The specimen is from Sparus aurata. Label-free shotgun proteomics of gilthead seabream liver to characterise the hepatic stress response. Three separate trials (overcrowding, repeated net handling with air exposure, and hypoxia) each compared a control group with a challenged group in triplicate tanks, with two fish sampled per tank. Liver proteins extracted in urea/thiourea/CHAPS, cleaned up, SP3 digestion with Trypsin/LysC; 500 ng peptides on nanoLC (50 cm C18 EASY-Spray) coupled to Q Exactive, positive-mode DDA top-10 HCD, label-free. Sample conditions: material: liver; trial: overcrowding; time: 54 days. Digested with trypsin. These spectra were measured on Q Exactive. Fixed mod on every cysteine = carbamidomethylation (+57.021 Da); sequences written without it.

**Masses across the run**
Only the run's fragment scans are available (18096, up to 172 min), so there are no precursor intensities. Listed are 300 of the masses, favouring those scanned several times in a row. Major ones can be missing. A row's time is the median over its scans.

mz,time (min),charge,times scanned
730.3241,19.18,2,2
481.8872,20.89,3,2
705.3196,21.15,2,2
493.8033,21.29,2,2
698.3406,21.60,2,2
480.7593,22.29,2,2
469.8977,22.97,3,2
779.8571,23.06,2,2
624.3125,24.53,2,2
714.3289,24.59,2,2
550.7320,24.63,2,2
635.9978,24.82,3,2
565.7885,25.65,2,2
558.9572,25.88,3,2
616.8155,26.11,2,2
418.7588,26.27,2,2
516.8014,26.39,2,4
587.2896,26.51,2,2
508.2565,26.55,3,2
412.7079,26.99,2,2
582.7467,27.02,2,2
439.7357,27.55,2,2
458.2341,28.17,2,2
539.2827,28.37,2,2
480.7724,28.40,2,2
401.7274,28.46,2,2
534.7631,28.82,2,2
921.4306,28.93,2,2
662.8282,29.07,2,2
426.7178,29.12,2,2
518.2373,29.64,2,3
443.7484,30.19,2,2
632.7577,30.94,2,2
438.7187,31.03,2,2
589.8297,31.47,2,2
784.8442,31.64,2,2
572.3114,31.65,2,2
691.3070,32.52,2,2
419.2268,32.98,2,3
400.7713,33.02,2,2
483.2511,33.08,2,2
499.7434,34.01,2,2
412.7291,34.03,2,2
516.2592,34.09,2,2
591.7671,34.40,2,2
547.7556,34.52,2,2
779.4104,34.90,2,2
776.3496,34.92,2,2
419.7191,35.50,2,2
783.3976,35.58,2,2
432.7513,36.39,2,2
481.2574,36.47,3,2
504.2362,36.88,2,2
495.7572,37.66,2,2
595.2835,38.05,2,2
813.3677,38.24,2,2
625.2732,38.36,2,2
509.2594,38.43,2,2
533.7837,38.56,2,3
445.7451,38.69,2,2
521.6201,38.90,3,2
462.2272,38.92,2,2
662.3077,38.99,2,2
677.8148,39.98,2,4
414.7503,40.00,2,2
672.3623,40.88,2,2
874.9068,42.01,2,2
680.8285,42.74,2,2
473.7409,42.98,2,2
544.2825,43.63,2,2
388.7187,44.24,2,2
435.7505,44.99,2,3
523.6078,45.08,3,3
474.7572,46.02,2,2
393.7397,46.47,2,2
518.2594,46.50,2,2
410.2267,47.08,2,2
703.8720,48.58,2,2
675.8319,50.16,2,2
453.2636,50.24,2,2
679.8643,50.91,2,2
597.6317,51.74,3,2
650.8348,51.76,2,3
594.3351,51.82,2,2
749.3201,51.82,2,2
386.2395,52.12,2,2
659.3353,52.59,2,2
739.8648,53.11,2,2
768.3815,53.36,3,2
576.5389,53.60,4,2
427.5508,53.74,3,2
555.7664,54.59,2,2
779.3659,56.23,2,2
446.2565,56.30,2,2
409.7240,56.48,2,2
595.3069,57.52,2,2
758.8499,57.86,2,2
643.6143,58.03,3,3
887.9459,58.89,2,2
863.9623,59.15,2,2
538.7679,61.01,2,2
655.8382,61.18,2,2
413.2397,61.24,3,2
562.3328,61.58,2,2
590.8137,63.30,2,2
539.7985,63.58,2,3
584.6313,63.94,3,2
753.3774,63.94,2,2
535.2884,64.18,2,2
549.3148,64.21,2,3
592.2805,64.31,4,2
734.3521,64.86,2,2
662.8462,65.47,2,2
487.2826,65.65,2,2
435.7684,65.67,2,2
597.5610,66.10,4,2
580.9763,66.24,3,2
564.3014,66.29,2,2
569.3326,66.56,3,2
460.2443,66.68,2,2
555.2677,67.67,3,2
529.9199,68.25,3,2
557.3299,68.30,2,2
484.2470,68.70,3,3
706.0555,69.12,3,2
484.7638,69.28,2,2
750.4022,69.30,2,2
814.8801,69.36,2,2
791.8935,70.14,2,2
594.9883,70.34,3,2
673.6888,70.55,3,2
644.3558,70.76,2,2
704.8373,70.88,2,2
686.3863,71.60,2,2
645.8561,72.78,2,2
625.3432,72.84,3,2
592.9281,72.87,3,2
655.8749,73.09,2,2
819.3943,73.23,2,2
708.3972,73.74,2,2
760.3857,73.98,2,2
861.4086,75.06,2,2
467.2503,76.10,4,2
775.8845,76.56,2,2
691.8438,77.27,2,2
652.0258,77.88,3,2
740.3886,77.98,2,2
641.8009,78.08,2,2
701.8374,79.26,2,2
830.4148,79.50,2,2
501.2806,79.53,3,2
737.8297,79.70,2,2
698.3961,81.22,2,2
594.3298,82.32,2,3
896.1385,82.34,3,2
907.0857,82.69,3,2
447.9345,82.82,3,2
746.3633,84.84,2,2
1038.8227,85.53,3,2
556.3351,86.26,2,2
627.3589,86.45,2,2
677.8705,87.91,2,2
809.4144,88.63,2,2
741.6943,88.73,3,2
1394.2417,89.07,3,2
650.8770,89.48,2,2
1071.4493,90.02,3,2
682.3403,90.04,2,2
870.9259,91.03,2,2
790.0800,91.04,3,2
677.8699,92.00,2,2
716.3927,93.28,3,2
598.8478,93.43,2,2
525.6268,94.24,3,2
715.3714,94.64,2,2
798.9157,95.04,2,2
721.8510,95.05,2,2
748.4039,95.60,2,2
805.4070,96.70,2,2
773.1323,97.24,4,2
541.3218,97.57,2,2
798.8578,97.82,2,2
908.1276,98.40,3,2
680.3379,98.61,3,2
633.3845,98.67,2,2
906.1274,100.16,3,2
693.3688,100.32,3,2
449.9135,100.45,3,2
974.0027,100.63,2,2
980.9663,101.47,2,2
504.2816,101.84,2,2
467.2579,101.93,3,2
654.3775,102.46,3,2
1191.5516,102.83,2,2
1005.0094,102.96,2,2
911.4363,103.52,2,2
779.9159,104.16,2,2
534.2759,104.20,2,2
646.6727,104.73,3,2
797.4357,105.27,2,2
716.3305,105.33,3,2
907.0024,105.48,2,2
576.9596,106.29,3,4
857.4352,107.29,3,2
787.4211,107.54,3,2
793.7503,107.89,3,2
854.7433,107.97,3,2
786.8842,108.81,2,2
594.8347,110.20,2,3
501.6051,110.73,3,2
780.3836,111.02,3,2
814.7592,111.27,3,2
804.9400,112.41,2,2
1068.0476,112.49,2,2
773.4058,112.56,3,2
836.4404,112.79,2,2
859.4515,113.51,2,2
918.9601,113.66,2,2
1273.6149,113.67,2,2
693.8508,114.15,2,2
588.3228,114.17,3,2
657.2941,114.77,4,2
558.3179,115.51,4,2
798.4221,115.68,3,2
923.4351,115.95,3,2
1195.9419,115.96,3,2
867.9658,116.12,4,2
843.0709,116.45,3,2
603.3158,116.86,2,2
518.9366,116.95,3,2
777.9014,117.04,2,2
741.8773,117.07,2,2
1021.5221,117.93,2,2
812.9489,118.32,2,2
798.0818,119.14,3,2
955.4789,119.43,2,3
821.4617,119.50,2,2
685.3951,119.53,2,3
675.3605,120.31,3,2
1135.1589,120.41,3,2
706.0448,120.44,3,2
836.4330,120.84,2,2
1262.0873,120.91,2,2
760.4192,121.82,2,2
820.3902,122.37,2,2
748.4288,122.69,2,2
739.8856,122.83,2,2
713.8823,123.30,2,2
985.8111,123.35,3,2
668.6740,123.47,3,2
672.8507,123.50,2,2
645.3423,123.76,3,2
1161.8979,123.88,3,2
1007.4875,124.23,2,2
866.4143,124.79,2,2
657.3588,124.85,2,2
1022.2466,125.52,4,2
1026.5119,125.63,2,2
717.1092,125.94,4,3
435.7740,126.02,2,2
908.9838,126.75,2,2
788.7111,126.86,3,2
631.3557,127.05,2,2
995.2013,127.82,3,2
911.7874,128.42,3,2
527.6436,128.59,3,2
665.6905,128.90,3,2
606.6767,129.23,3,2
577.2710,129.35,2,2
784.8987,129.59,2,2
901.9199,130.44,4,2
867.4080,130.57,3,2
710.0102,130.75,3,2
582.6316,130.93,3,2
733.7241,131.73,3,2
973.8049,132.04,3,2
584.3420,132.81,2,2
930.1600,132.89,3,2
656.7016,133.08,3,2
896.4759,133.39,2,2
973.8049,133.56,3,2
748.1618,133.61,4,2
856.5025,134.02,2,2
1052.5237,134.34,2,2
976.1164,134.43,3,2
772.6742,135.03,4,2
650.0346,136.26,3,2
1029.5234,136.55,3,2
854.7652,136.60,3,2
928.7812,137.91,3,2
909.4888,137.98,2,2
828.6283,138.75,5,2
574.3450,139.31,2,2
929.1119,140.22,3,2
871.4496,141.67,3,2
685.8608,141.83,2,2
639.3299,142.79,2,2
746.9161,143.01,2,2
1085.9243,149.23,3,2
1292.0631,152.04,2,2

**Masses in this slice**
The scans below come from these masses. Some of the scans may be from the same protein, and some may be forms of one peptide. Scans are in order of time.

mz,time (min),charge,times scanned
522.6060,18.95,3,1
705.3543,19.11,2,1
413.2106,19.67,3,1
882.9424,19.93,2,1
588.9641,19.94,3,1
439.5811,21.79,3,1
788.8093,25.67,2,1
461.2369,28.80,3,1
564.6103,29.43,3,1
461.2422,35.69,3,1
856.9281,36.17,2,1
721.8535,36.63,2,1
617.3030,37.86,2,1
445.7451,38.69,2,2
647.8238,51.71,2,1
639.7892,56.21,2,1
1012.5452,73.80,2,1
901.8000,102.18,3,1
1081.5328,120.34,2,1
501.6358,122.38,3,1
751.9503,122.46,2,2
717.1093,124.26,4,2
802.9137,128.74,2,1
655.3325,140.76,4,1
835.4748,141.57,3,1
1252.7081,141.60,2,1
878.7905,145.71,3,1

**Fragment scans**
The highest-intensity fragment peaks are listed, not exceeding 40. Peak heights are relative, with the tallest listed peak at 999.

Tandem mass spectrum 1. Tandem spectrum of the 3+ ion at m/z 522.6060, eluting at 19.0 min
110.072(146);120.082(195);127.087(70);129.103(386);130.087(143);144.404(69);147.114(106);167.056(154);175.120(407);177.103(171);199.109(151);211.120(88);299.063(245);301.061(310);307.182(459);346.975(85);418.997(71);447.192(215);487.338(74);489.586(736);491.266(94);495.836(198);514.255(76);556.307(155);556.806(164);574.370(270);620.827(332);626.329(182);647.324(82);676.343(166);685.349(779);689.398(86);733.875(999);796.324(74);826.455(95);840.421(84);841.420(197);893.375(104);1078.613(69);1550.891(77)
Matched peaks: immonium H (110.072) | y1+ (175.120) | y4+ (487.338) | y12+++ (489.586) | y9++ (556.307) | y9++ M+1 (556.806) | y5+ (574.370) | y10++ (620.827) | y11-H2O++ (676.343) | y11++ (685.349) | y6+ (689.398) | y12++ (733.875) | y7+ (826.455)
Best hit: VPEEERHDSALKR
Confidence in the match: high, 99%
Next best: none
Source protein: Glutathione S-transferase rho (LOC115579343, A0A671U158)

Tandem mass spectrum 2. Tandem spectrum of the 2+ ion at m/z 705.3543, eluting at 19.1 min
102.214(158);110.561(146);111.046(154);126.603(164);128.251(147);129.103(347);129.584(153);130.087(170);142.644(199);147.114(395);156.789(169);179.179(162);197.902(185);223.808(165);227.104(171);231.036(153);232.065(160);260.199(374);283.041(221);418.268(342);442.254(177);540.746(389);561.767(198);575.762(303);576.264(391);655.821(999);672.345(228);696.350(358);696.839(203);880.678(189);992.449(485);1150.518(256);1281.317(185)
Matched peaks: y1-H2O+ (129.103) | y1-NH3+ (130.087) | y1+ (147.114) | PE internal (227.104) | y2+ (260.199) | y4+ (418.268) | b10++ (575.762) | b10++ M+1 (576.264) | y11++ (655.821) | precursor-H2O++ (696.350) | precursor-NH3++ (696.839) | b8+ (992.449) | b10+ (1150.518)
Best hit: VPEEERHDSALK
Confidence in the match: fairly high, 90%
Next best: none
Source protein: Glutathione S-transferase rho (LOC115579343, A0A671U158)

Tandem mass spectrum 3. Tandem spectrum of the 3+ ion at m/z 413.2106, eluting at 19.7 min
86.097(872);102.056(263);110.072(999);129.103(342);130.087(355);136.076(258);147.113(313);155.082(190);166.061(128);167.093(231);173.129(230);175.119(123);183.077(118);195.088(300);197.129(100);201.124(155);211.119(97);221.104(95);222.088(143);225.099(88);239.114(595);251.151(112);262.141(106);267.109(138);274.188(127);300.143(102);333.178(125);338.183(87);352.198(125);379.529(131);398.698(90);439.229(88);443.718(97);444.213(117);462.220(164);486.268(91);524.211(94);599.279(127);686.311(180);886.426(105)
Matched peaks: immonium L/I (86.097) | immonium E (102.056) | immonium H (110.072) | y1-H2O+ (129.103) | y1-NH3+ (130.087) | y1+ (147.113) | y3++ (167.093) | LS-CO internal (173.129) | LS internal (201.124) | a2+ (211.119) | b2-H2O+ (221.104) | SH internal (225.099) | b2+ (239.114) | HL internal (251.151) | y2+ (262.141) | HE internal (267.109) | y5++ (300.143) | y3+ (333.178) | HLS internal (338.183) | b3+ (352.198) | y10+++ (379.529) | b4+ (439.229) | y8++ (443.718) | y4-H2O+ (444.213) | y4+ (462.220) | y5+ (599.279) | y6+ (686.311) | y8+ (886.426)
Best hit: THLSLSHEADK
Confidence in the match: high, 99%
Next best: none
Source protein: C-1-tetrahydrofolate synthase, cytoplasmic (MTHFD1, A0A671XDP2)

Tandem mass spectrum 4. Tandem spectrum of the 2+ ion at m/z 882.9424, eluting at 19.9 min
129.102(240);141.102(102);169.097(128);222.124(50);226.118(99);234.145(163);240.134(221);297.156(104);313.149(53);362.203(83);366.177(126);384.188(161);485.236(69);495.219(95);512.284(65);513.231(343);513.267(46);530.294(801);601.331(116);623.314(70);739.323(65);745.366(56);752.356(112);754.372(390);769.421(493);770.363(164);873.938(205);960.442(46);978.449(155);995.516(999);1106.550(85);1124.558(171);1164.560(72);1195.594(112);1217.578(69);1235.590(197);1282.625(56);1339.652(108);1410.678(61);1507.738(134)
Matched peaks: y1-H2O+ (129.102) | PA-CO internal (141.102) | PA internal (169.097) | PAG internal (226.118) | y2+ (234.145) | b2-H2O+ (240.134) | PAQ internal (297.156) | PAGS internal (313.149) | y3+ (362.203) | PAQS internal (384.188) | y5-H2O+ (512.284) | PAGSAE internal (513.231) | y5-NH3+ (513.267) | y5+ (530.294) | y6+ (601.331) | b7-H2O+ (623.314) | y16-H2O++ (745.366) | b8-H2O+ (752.356) | y16++ (754.372) | y8+ (769.421) | b8+ (770.363) | precursor-H2O++ (873.938) | b10-H2O+ (978.449) | y10+ (995.516) | y11-H2O+ (1106.550) | y11+ (1124.558) | b12+ (1164.560) | y12+ (1195.594) | b13-H2O+ (1217.578) | b13+ (1235.590) | y13+ (1282.625) | y14+ (1339.652) | y15+ (1410.678) | y16+ (1507.738)
Best hit: EKPAGSAEPEPAAPAQSK
Confidence in the match: high, 99%
Next best: none
Source protein: Eukaryotic translation initiation factor 3 subunit G (EIF3G, A0A671WZM3)

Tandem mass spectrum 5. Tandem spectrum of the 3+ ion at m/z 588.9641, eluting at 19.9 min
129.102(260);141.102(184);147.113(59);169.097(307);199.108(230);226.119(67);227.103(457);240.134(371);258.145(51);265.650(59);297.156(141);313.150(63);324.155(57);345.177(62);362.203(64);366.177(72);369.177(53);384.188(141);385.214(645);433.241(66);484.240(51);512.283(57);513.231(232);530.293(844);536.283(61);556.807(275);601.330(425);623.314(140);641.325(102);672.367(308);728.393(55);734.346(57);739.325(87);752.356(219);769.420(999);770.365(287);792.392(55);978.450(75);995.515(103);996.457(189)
The same neutral mass as scan 4, at another charge and at about the same time. The peaks in common include scan 4's b8+, y3+, y5+, y6+, y8+ and y10+.
Matched peaks: y1-H2O+ (129.102) | y1+ (147.113) | b3-H2O++ (169.097) | EP-CO internal (199.108) | PAG internal (226.119) | EP internal (227.103) | b2-H2O+ (240.134) | b2+ (258.145) | y5++ (265.650) | PAQ internal (297.156) | PAGS internal (313.150) | PEP internal (324.155) | y3-NH3+ (345.177) | y3+ (362.203) | EPAA internal (369.177) | PAQS internal (384.188) | y8++ (385.214) | y4+ (433.241) | y5-H2O+ (512.283) | PAGSAE internal (513.231) | y5+ (530.293) | PAAPAQ internal (536.283) | y6+ (601.330) | b7-H2O+ (623.314) | b7+ (641.325) | y7+ (672.367) | b8-H2O+ (752.356) | y8+ (769.420) | b8+ (770.365) | b10-H2O+ (978.450) | y10+ (995.515) | b10+ (996.457)
Best hit: EKPAGSAEPEPAAPAQSK
Confidence in the match: high, 99%
Next best: none
Source protein: Eukaryotic translation initiation factor 3 subunit G (EIF3G, A0A671WZM3)

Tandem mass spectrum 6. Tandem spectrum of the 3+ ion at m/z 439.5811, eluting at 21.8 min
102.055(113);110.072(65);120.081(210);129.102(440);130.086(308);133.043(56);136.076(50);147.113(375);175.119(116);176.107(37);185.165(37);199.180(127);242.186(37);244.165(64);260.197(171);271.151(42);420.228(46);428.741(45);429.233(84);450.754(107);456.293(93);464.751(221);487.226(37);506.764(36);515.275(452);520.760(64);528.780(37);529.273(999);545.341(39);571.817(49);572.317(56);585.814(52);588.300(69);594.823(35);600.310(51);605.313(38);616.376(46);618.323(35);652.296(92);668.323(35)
Matched peaks: immonium E (102.055) | y1-H2O+ (129.102) | y1-NH3+ (130.086) | y1+ (147.113) | y2-H2O+ (242.186) | y2+ (260.197) | b2+ (271.151) | b7-H2O++ (420.228) | b7++ (429.233) | b8++ (464.751) | NRES internal (487.226) | b9-NH3++ (520.760) | b9++ (529.273) | y10-H2O++ (571.817) | y10-H2O++ M+1 (572.317) | b10++ (585.814)
Best hit: RNRESLTAEIK
Confidence in the match: high, 99%
Next best: none
Source protein: Glutathione S-transferase rho (LOC115579343, A0A671U158)

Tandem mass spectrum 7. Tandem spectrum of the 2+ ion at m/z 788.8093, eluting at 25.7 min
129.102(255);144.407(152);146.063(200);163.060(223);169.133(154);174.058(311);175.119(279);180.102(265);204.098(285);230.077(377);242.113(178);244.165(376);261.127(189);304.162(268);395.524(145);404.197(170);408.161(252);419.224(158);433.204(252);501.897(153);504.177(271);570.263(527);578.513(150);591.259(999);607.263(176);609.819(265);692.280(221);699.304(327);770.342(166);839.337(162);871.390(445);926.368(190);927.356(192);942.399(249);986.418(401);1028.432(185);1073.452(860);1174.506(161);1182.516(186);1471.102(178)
Matched peaks: a1+ (146.063) | b1+ (174.058) | y1+ (175.119) | DN internal (230.077) | y2+ (304.162) | y3+ (433.204) | b4+ (504.177) | y4+ (570.263) | y5+ (699.304) | y6+ (770.342) | y7+ (871.390) | y8+ (986.418) | y9+ (1073.452) | y10+ (1174.506)
Best hit: (ac)-MDNTSDTAEHEER
Confidence in the match: high, 99%
Next best: none
Source protein: Chloride intracellular channel protein (CLIC5, A0A671UMQ0)

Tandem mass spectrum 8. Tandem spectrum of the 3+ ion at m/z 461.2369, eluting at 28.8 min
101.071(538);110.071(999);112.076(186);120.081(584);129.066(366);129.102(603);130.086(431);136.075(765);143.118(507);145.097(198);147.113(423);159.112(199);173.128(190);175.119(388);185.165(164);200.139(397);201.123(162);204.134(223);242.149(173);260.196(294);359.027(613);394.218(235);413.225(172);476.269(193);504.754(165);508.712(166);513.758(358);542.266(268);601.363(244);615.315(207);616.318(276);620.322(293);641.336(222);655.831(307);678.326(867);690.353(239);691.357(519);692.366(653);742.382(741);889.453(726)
Matched peaks: a2+ (101.071) | immonium H (110.071) | immonium F (120.081) | b2+ (129.066) | y1+ (175.119) | y3+ (413.225) | y8-H2O++ (504.754) | y8++ (513.758) | y4+ (542.266) | y5+ (641.336) | y12++ (655.831) | y6+ (742.382) | y7+ (889.453)
Best hit: AGGGIHFTVEHTR
Confidence in the match: high, 99%
Next best: none
Source protein: Probable imidazolonepropionase (AMDHD1, A0A671WWB4)

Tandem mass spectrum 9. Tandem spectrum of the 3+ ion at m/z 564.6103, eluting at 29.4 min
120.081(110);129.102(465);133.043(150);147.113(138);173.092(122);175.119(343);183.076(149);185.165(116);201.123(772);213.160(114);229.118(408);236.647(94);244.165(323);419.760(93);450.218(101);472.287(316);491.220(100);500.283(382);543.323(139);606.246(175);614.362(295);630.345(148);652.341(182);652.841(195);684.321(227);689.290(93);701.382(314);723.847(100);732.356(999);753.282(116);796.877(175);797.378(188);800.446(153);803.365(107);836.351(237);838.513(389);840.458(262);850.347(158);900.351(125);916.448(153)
Matched peaks: immonium C(cam) (133.043) | y1+ (175.119) | a2+ (201.123) | b2+ (229.118) | y4++ (236.647) | y4+ (472.287) | y5+ (543.323) | y6+ (614.362) | y12++ (652.341) | y12++ M+1 (652.841) | y13-NH3++ (723.847) | y13++ (732.356) | y14++ (796.877) | y14++ M+1 (797.378) | y8+ (840.458)
Best hit: VECGSRYPEAAPTVR
Confidence in the match: high, 99%
Next best: none
Source protein: Ubiquitin-conjugating enzyme E2 variant 2 (UBE2V2, A0A671UKY6)

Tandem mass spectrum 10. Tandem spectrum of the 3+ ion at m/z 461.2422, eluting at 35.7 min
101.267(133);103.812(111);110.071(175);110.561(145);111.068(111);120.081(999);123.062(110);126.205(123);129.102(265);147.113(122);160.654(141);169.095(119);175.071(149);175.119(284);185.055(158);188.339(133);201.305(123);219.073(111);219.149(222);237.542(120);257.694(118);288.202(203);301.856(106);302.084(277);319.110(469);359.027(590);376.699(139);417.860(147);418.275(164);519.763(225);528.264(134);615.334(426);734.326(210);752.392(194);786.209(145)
Matched peaks: immonium H (110.071) | immonium F (120.081) | y1+ (175.119) | a2+ (219.149) | y6++ (376.699) | y9++ (519.763) | y5+ (615.334) | y6+ (752.392)
Best hit: VFPGQTHGFVHR
Confidence in the match: medium, 75%
Next best: none
Source protein: Carboxymethylenebutenolidase homolog (CMBL, A0A671XEN8), if the peptide is right

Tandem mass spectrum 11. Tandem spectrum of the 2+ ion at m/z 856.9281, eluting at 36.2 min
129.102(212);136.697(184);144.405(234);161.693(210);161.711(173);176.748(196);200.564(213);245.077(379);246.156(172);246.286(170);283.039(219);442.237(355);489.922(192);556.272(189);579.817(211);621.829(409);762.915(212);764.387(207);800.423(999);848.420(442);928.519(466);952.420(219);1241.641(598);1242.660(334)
Matched peaks: b2+ (245.077) | y2+ (246.156) | y7+ (800.423) | precursor-NH3++ (848.420) | y8+ (928.519) | y11+ (1241.641)
Best hit: EDINPTDKPSIQEAR
Confidence in the match: fairly high, 90%
Next best: none
Source protein: Carboxymethylenebutenolidase homolog (CMBL, A0A671XEN8)

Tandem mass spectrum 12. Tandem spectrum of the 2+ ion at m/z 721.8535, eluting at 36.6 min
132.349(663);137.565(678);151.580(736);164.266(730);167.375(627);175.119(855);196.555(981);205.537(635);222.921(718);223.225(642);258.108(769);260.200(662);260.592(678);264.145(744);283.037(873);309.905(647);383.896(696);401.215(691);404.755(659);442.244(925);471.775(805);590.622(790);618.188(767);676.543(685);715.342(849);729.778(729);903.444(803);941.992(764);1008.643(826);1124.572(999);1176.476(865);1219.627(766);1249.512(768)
Matched peaks: no assignments
Best hit: no peptide assigned

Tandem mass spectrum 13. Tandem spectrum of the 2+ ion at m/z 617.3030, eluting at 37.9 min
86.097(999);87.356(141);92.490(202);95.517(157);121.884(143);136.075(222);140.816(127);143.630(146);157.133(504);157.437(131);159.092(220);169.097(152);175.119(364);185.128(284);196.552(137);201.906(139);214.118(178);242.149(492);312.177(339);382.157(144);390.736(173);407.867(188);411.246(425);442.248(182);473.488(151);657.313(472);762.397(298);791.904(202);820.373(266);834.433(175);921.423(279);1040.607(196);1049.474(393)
Matched peaks: immonium L/I (86.097) | immonium Y (136.075) | a2+ (157.133) | y1+ (175.119) | b2+ (185.128) | b3+ (242.149) | y2+ (312.177) | y3+ (411.246) | y5+ (657.313) | y6+ (820.373) | y7+ (921.423) | y9+ (1049.474)
Best hit: LAGATYMDVHR
Confidence in the match: high, 99%
Next best: none
Source protein: Probable imidazolonepropionase (AMDHD1, A0A671WWB4)

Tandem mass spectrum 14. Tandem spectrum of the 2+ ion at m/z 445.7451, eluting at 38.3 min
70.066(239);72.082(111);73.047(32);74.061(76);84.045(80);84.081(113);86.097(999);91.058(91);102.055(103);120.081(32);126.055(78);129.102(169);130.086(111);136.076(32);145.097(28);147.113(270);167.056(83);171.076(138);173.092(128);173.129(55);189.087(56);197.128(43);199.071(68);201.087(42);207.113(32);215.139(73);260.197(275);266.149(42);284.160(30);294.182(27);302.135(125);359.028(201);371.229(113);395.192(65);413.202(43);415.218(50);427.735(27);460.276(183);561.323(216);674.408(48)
Matched peaks: immonium T (74.061) | immonium E-H2O (84.045) | immonium K-NH3 (84.081) | immonium L/I (86.097) | a1+ (102.055) | y1-H2O+ (129.102) | y1-NH3+ (130.086) | TA-CO internal (145.097) | y1+ (147.113) | TA internal (173.092) | a2+ (189.087) | LT-H2O internal (197.128) | b2-H2O+ (199.071) | AE internal (201.087) | LT internal (215.139) | y2+ (260.197) | TAE internal (302.135) | y3-H2O+ (371.229) | b4-H2O+ (413.202) | LTAE internal (415.218) | y4+ (460.276) | y5+ (561.323) | y6+ (674.408)
Best hit: ESLTAEIK
Confidence in the match: high, 99%
Next best: none
Source protein: Glutathione S-transferase rho (LOC115579343, A0A671U158)

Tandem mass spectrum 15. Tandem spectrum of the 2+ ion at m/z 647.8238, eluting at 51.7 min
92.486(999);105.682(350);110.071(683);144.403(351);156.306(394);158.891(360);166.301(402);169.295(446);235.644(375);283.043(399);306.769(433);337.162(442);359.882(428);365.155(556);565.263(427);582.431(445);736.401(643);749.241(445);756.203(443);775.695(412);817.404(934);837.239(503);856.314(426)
Matched peaks: immonium H (110.071) | a3+ (337.162) | b3+ (365.155) | b5+ (565.263) | y7+ (817.404)
Best hit: (ac)-ANHLSESLPER
Confidence in the match: fairly high, 90%
Next best: none
Source protein: Peroxisomal carnitine O-octanoyltransferase (CROT, A0A671UQM5)

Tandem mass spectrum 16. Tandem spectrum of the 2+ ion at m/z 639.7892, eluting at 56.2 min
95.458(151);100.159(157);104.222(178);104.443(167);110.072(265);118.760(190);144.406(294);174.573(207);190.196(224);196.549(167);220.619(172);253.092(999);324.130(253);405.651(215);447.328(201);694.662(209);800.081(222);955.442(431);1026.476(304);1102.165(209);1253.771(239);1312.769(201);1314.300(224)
Matched peaks: immonium H (110.072) | b2+ (253.092) | y9+ (1026.476)
Best hit: HDHQLSSDPDK
Confidence in the match: low, 60%
Next best: none
Source protein: Polyhomeotic homolog 2b (Drosophila) (phc2b, A0A671YS22), if the peptide is right

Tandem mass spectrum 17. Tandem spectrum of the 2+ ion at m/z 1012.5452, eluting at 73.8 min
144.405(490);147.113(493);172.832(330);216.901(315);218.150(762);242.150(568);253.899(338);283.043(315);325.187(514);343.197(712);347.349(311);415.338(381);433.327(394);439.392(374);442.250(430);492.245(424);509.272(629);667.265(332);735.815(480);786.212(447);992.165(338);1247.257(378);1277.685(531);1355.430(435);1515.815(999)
Matched peaks: y1+ (147.113) | y2+ (218.150) | b2+ (242.150) | b3-H2O+ (325.187) | b3+ (343.197) | y4-NH3+ (492.245) | y4+ (509.272) | y11+ (1277.685) | b13+ (1515.815)
Best hit: IQTYLQSTRPIVDQYAK
Confidence in the match: fairly high, 90%
Next best: none
Source protein: UMP-CMP kinase (CMPK1, A0A671WXY1)

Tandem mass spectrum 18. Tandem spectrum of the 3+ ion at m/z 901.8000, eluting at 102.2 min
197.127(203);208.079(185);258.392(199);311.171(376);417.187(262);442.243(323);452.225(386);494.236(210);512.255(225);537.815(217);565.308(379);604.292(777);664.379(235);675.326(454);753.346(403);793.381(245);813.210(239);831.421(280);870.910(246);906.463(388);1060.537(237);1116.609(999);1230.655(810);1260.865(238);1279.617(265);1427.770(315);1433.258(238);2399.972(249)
Matched peaks: NPV internal (311.171) | y4+ (452.225) | b4+ (494.236) | y5+ (565.308) | y6+ (664.379) | b7+ (793.381) | b8+ (906.463) | y10+ (1116.609) | y11+ (1230.655)
Best hit: NLEHVEALQENPVNPNQIVIGYGR
Confidence in the match: fairly high, 90%
Next best: none
Source protein: LLGL scribble cell polarity complex component 2 (LLGL2, A0A671VEE8)

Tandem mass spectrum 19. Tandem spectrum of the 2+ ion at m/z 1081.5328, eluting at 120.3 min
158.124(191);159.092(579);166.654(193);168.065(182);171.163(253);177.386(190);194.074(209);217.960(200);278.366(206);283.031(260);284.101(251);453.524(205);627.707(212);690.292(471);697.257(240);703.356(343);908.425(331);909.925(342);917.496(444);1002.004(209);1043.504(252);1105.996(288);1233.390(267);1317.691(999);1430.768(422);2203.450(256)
Matched peaks: immonium W (159.092) | b2-NH3+ (284.101) | y6+ (703.356) | y8+ (917.496) | y12+ (1317.691) | y13+ (1430.768)
Best hit: WNTDNTLGTEITIEDQLAK
Confidence in the match: low, 60%
Next best: none
Source protein: Non-selective voltage-gated ion channel VDAC1 (VDAC1, A0A671XVB5), if the peptide is right

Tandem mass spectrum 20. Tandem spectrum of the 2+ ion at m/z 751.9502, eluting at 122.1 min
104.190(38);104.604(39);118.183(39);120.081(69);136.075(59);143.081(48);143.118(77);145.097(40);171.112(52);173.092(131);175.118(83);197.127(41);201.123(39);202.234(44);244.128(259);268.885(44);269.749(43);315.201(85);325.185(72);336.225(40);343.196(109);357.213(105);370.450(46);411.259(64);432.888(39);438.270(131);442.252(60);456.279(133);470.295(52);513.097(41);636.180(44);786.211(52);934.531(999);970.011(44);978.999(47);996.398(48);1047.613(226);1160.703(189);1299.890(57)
Matched peaks: immonium Y (136.075) | AA internal (143.081) | AV-CO internal (143.118) | a2+ (145.097) | AV internal (171.112) | b2+ (173.092) | y1+ (175.118) | b3+ (244.128) | a4+ (315.201) | b4-H2O+ (325.185) | b4+ (343.196) | b5-H2O+ (438.270) | b5+ (456.279) | y8+ (934.531) | y9+ (1047.613) | y10+ (1160.703)
Best hit: TAAVLLPTTAYILR
Confidence in the match: fairly high, 90%
Next best: none
Source protein: Probable imidazolonepropionase (AMDHD1, A0A671WWB4)

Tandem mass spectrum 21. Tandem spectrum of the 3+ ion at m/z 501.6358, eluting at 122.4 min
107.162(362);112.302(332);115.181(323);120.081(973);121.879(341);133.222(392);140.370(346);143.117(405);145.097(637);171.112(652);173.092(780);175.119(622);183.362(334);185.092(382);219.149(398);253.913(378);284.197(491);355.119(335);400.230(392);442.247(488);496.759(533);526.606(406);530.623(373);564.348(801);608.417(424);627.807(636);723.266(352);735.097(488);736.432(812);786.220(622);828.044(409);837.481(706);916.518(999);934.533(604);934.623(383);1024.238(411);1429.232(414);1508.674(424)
The same neutral mass as scan 20, in a different charge state and at about the same time. Shared peaks include that scan's b2+, y1+ and y8+.
Matched peaks: a2+ (145.097) | b2+ (173.092) | y1+ (175.119) | AVL internal (284.197) | y4+ (564.348) | y6+ (736.432) | y7+ (837.481) | y8-H2O+ (916.518) | y8+ (934.533)
Best hit: TAAVLLPTTAYILR
Confidence in the match: fairly high, 90%
Next best: none
Source protein: Probable imidazolonepropionase (AMDHD1, A0A671WWB4)

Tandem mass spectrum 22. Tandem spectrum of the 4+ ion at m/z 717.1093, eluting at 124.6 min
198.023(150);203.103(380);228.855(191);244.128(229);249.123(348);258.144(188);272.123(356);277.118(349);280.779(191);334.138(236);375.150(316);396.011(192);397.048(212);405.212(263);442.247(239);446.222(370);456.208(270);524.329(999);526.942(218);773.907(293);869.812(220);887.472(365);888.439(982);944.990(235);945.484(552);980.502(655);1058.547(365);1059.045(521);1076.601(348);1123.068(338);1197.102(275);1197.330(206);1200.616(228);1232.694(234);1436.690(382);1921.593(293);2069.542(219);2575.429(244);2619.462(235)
Matched peaks: b2+ (203.103) | GSV internal (244.128) | FT internal (249.123) | DGV internal (272.123) | FE internal (277.118) | FEG internal (334.138) | b4+ (375.150) | b5-H2O+ (456.208) | y4+ (524.329) | y13++ (773.907) | y7+ (887.472) | y16++ (888.439) | y17++ (944.990) | y18++ (980.502) | y20++ (1058.547) | y20++ M+1 (1059.045) | y21++ (1123.068)
Best hit: TTDGVFEGVAIGGDRYPGSVFTDHVLR
Confidence in the match: fairly high, 90%
Next best: none
Source protein: ATP-citrate synthase (ACLY, A0A671XM43)

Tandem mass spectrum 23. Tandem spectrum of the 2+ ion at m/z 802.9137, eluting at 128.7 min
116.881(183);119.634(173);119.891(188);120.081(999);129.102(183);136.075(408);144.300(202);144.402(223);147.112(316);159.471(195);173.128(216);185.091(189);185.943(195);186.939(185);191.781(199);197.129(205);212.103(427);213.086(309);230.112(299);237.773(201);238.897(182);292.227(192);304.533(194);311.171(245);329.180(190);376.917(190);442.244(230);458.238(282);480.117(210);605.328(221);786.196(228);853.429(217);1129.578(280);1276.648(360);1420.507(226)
Matched peaks: immonium F (120.081) | y1-H2O+ (129.102) | immonium Y (136.075) | y1+ (147.112) | b2-H2O+ (212.103) | b2-NH3+ (213.086) | b2+ (230.112) | b3-H2O+ (311.171) | b3+ (329.180) | b4-H2O+ (458.238) | y7+ (853.429) | y9+ (1129.578) | y10+ (1276.648)
Best hit: QTVFYLDDYLTVK
Confidence in the match: fairly high, 90%
Next best: none
Source protein: type I protein arginine methyltransferase (PRMT1, A0A671YIK0)

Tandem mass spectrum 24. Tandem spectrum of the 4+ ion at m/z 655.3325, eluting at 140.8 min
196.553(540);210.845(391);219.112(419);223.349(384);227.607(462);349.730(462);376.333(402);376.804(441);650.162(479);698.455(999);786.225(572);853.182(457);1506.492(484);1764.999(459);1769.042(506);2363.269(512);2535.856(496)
Matched peaks: y6++ (349.730) | y6+ (698.455)
Best hit: AAFSHDLSEFGLDGSSGELPLVTIR
Confidence in the match: low, 60%
Next best: none
Source protein: Protein disulfide-isomerase (PDIA3, A0A671XUZ4), if the peptide is right

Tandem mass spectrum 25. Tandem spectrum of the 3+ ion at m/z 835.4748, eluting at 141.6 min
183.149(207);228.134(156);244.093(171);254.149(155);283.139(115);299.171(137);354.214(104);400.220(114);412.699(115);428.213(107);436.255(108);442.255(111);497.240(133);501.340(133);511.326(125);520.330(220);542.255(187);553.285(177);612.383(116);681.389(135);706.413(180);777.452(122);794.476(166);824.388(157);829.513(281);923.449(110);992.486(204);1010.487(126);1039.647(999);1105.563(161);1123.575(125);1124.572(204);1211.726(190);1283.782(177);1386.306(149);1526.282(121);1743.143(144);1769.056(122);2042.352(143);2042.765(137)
Matched peaks: QV internal (228.134) | NE internal (244.093) | PGQ internal (283.139) | b3+ (299.171) | a4+ (400.220) | b4+ (428.213) | y5+ (501.340) | y10-H2O++ (511.326) | y10++ (520.330) | b5+ (542.255) | b8+ (824.388) | y8+ (829.513) | b9+ (923.449) | b10-H2O+ (992.486) | b10+ (1010.487) | y10+ (1039.647) | b11-H2O+ (1105.563) | b11+ (1123.575) | y12+ (1211.726)
Best hit: IANENPGQVSLVATAPLTNLALAVK
Confidence in the match: fairly high, 90%
Next best: none
Source protein: Si:dkey-4e7.3 (si:dkey-4e7.3, A0A671XPV5)

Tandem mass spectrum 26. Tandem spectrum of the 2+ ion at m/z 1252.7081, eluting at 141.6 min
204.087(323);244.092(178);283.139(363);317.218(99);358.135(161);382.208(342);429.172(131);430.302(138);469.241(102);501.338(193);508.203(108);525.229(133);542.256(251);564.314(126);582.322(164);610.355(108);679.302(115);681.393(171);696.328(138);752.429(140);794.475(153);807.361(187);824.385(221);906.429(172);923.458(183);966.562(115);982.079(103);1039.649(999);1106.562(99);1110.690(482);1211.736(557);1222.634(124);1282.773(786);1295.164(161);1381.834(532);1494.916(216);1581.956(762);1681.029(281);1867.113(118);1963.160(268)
Same neutral mass as scan 25, at another charge and at about the same time. The peaks in common include that scan's b5+, b8+, b9+, y5+, y10+ and y12+.
Matched peaks: NE internal (244.092) | PGQ internal (283.139) | y3+ (317.218) | NEN internal (358.135) | PGQV internal (382.208) | ANEN internal (429.172) | y4+ (430.302) | PGQVS internal (469.241) | y5+ (501.338) | b5-NH3+ (525.229) | b5+ (542.256) | PGQVSL internal (582.322) | PLTNLA internal (610.355) | b7-NH3+ (679.302) | b7+ (696.328) | b8-NH3+ (807.361) | b8+ (824.385) | b9-NH3+ (906.429) | b9+ (923.458) | y20++ (982.079) | y10+ (1039.649) | y11+ (1110.690) | y12+ (1211.736) | b12+ (1222.634) | y13+ (1282.773) | y14+ (1381.834) | y15+ (1494.916) | y16+ (1581.956) | y17+ (1681.029) | y20+ (1963.160)
Best hit: IANENPGQVSLVATAPLTNLALAVK
Confidence in the match: high, 99%
Next best: none
Source protein: Si:dkey-4e7.3 (si:dkey-4e7.3, A0A671XPV5)

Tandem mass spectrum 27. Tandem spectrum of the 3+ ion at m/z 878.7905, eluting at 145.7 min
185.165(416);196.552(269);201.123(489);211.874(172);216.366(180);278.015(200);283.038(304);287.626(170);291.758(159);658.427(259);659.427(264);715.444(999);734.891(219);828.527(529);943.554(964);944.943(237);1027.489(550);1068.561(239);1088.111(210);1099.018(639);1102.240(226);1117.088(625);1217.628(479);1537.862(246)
Matched peaks: b2+ (201.123) | y6+ (658.427) | y7+ (715.444) | y8+ (828.527) | y9+ (943.554) | y20++ (1068.561) | y21++ (1117.088) | y23++ (1217.628)
Best hit: TVSNPSVTVEDAVEQIDIGGVTLLR with a sodium ion in place of a proton (+21.982 Da) (unlocalised)
Confidence in the match: low, 40%
Next best: none
Source protein: Bifunctional purine biosynthesis protein ATIC (ATIC, A0A671WYC6), if the peptide is right

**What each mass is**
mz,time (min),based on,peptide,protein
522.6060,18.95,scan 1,VPEEERHDSALKR,Glutathione S-transferase rho (A0A671U158)
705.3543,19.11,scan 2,VPEEERHDSALK,Glutathione S-transferase rho (A0A671U158)
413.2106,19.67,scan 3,THLSLSHEADK,MTHFD1
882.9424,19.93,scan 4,EKPAGSAEPEPAAPAQSK,EIF3G
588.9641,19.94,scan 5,EKPAGSAEPEPAAPAQSK,EIF3G
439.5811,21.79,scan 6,RNRESLTAEIK,Glutathione S-transferase rho (A0A671U158)
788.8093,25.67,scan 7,(ac)-MDNTSDTAEHEER,CLIC5
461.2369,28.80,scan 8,AGGGIHFTVEHTR,AMDHD1
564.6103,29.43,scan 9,VECGSRYPEAAPTVR,UBE2V2
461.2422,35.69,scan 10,VFPGQTHGFVHR (uncertain),"CMBL, if the peptide is right"
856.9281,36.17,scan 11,EDINPTDKPSIQEAR,CMBL
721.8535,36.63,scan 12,unknown,-
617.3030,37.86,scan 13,LAGATYMDVHR,AMDHD1
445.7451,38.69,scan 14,ESLTAEIK,Glutathione S-transferase rho (A0A671U158)
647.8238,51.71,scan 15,(ac)-ANHLSESLPER,CROT
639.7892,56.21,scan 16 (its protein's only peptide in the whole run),HDHQLSSDPDK (uncertain),"phc2b, if the peptide is right (rests on one peptide)"
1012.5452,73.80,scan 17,IQTYLQSTRPIVDQYAK,CMPK1
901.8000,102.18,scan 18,NLEHVEALQENPVNPNQIVIGYGR,LLGL2
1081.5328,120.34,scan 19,WNTDNTLGTEITIEDQLAK (uncertain),"VDAC1, if the peptide is right"
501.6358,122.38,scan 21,TAAVLLPTTAYILR,AMDHD1
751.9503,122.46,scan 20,TAAVLLPTTAYILR,AMDHD1
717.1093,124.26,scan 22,TTDGVFEGVAIGGDRYPGSVFTDHVLR,ACLY
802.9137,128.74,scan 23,QTVFYLDDYLTVK,PRMT1
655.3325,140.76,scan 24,AAFSHDLSEFGLDGSSGELPLVTIR (uncertain),"PDIA3, if the peptide is right"
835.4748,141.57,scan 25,IANENPGQVSLVATAPLTNLALAVK,si:dkey-4e7.3
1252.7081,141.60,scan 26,IANENPGQVSLVATAPLTNLALAVK,si:dkey-4e7.3
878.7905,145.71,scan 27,"TVSNPSVTVEDAVEQIDIGGVTLLR plus a sodium ion in place of a proton (+21.982 Da), site not determined (only a guess)","ATIC, if the peptide is right"

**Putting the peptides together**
- Scans 1, 2, 6 and 14: 4 peptides of Glutathione S-transferase rho (LOC115579343, A0A671U158). These scans cover residues 194-216 of its 296 residues.
- Scans 8, 13, 20 and 21: 3 peptides of Probable imidazolonepropionase (AMDHD1, A0A671WWB4). These scans cover residues 104-127 and 300-313 of its 432 residues.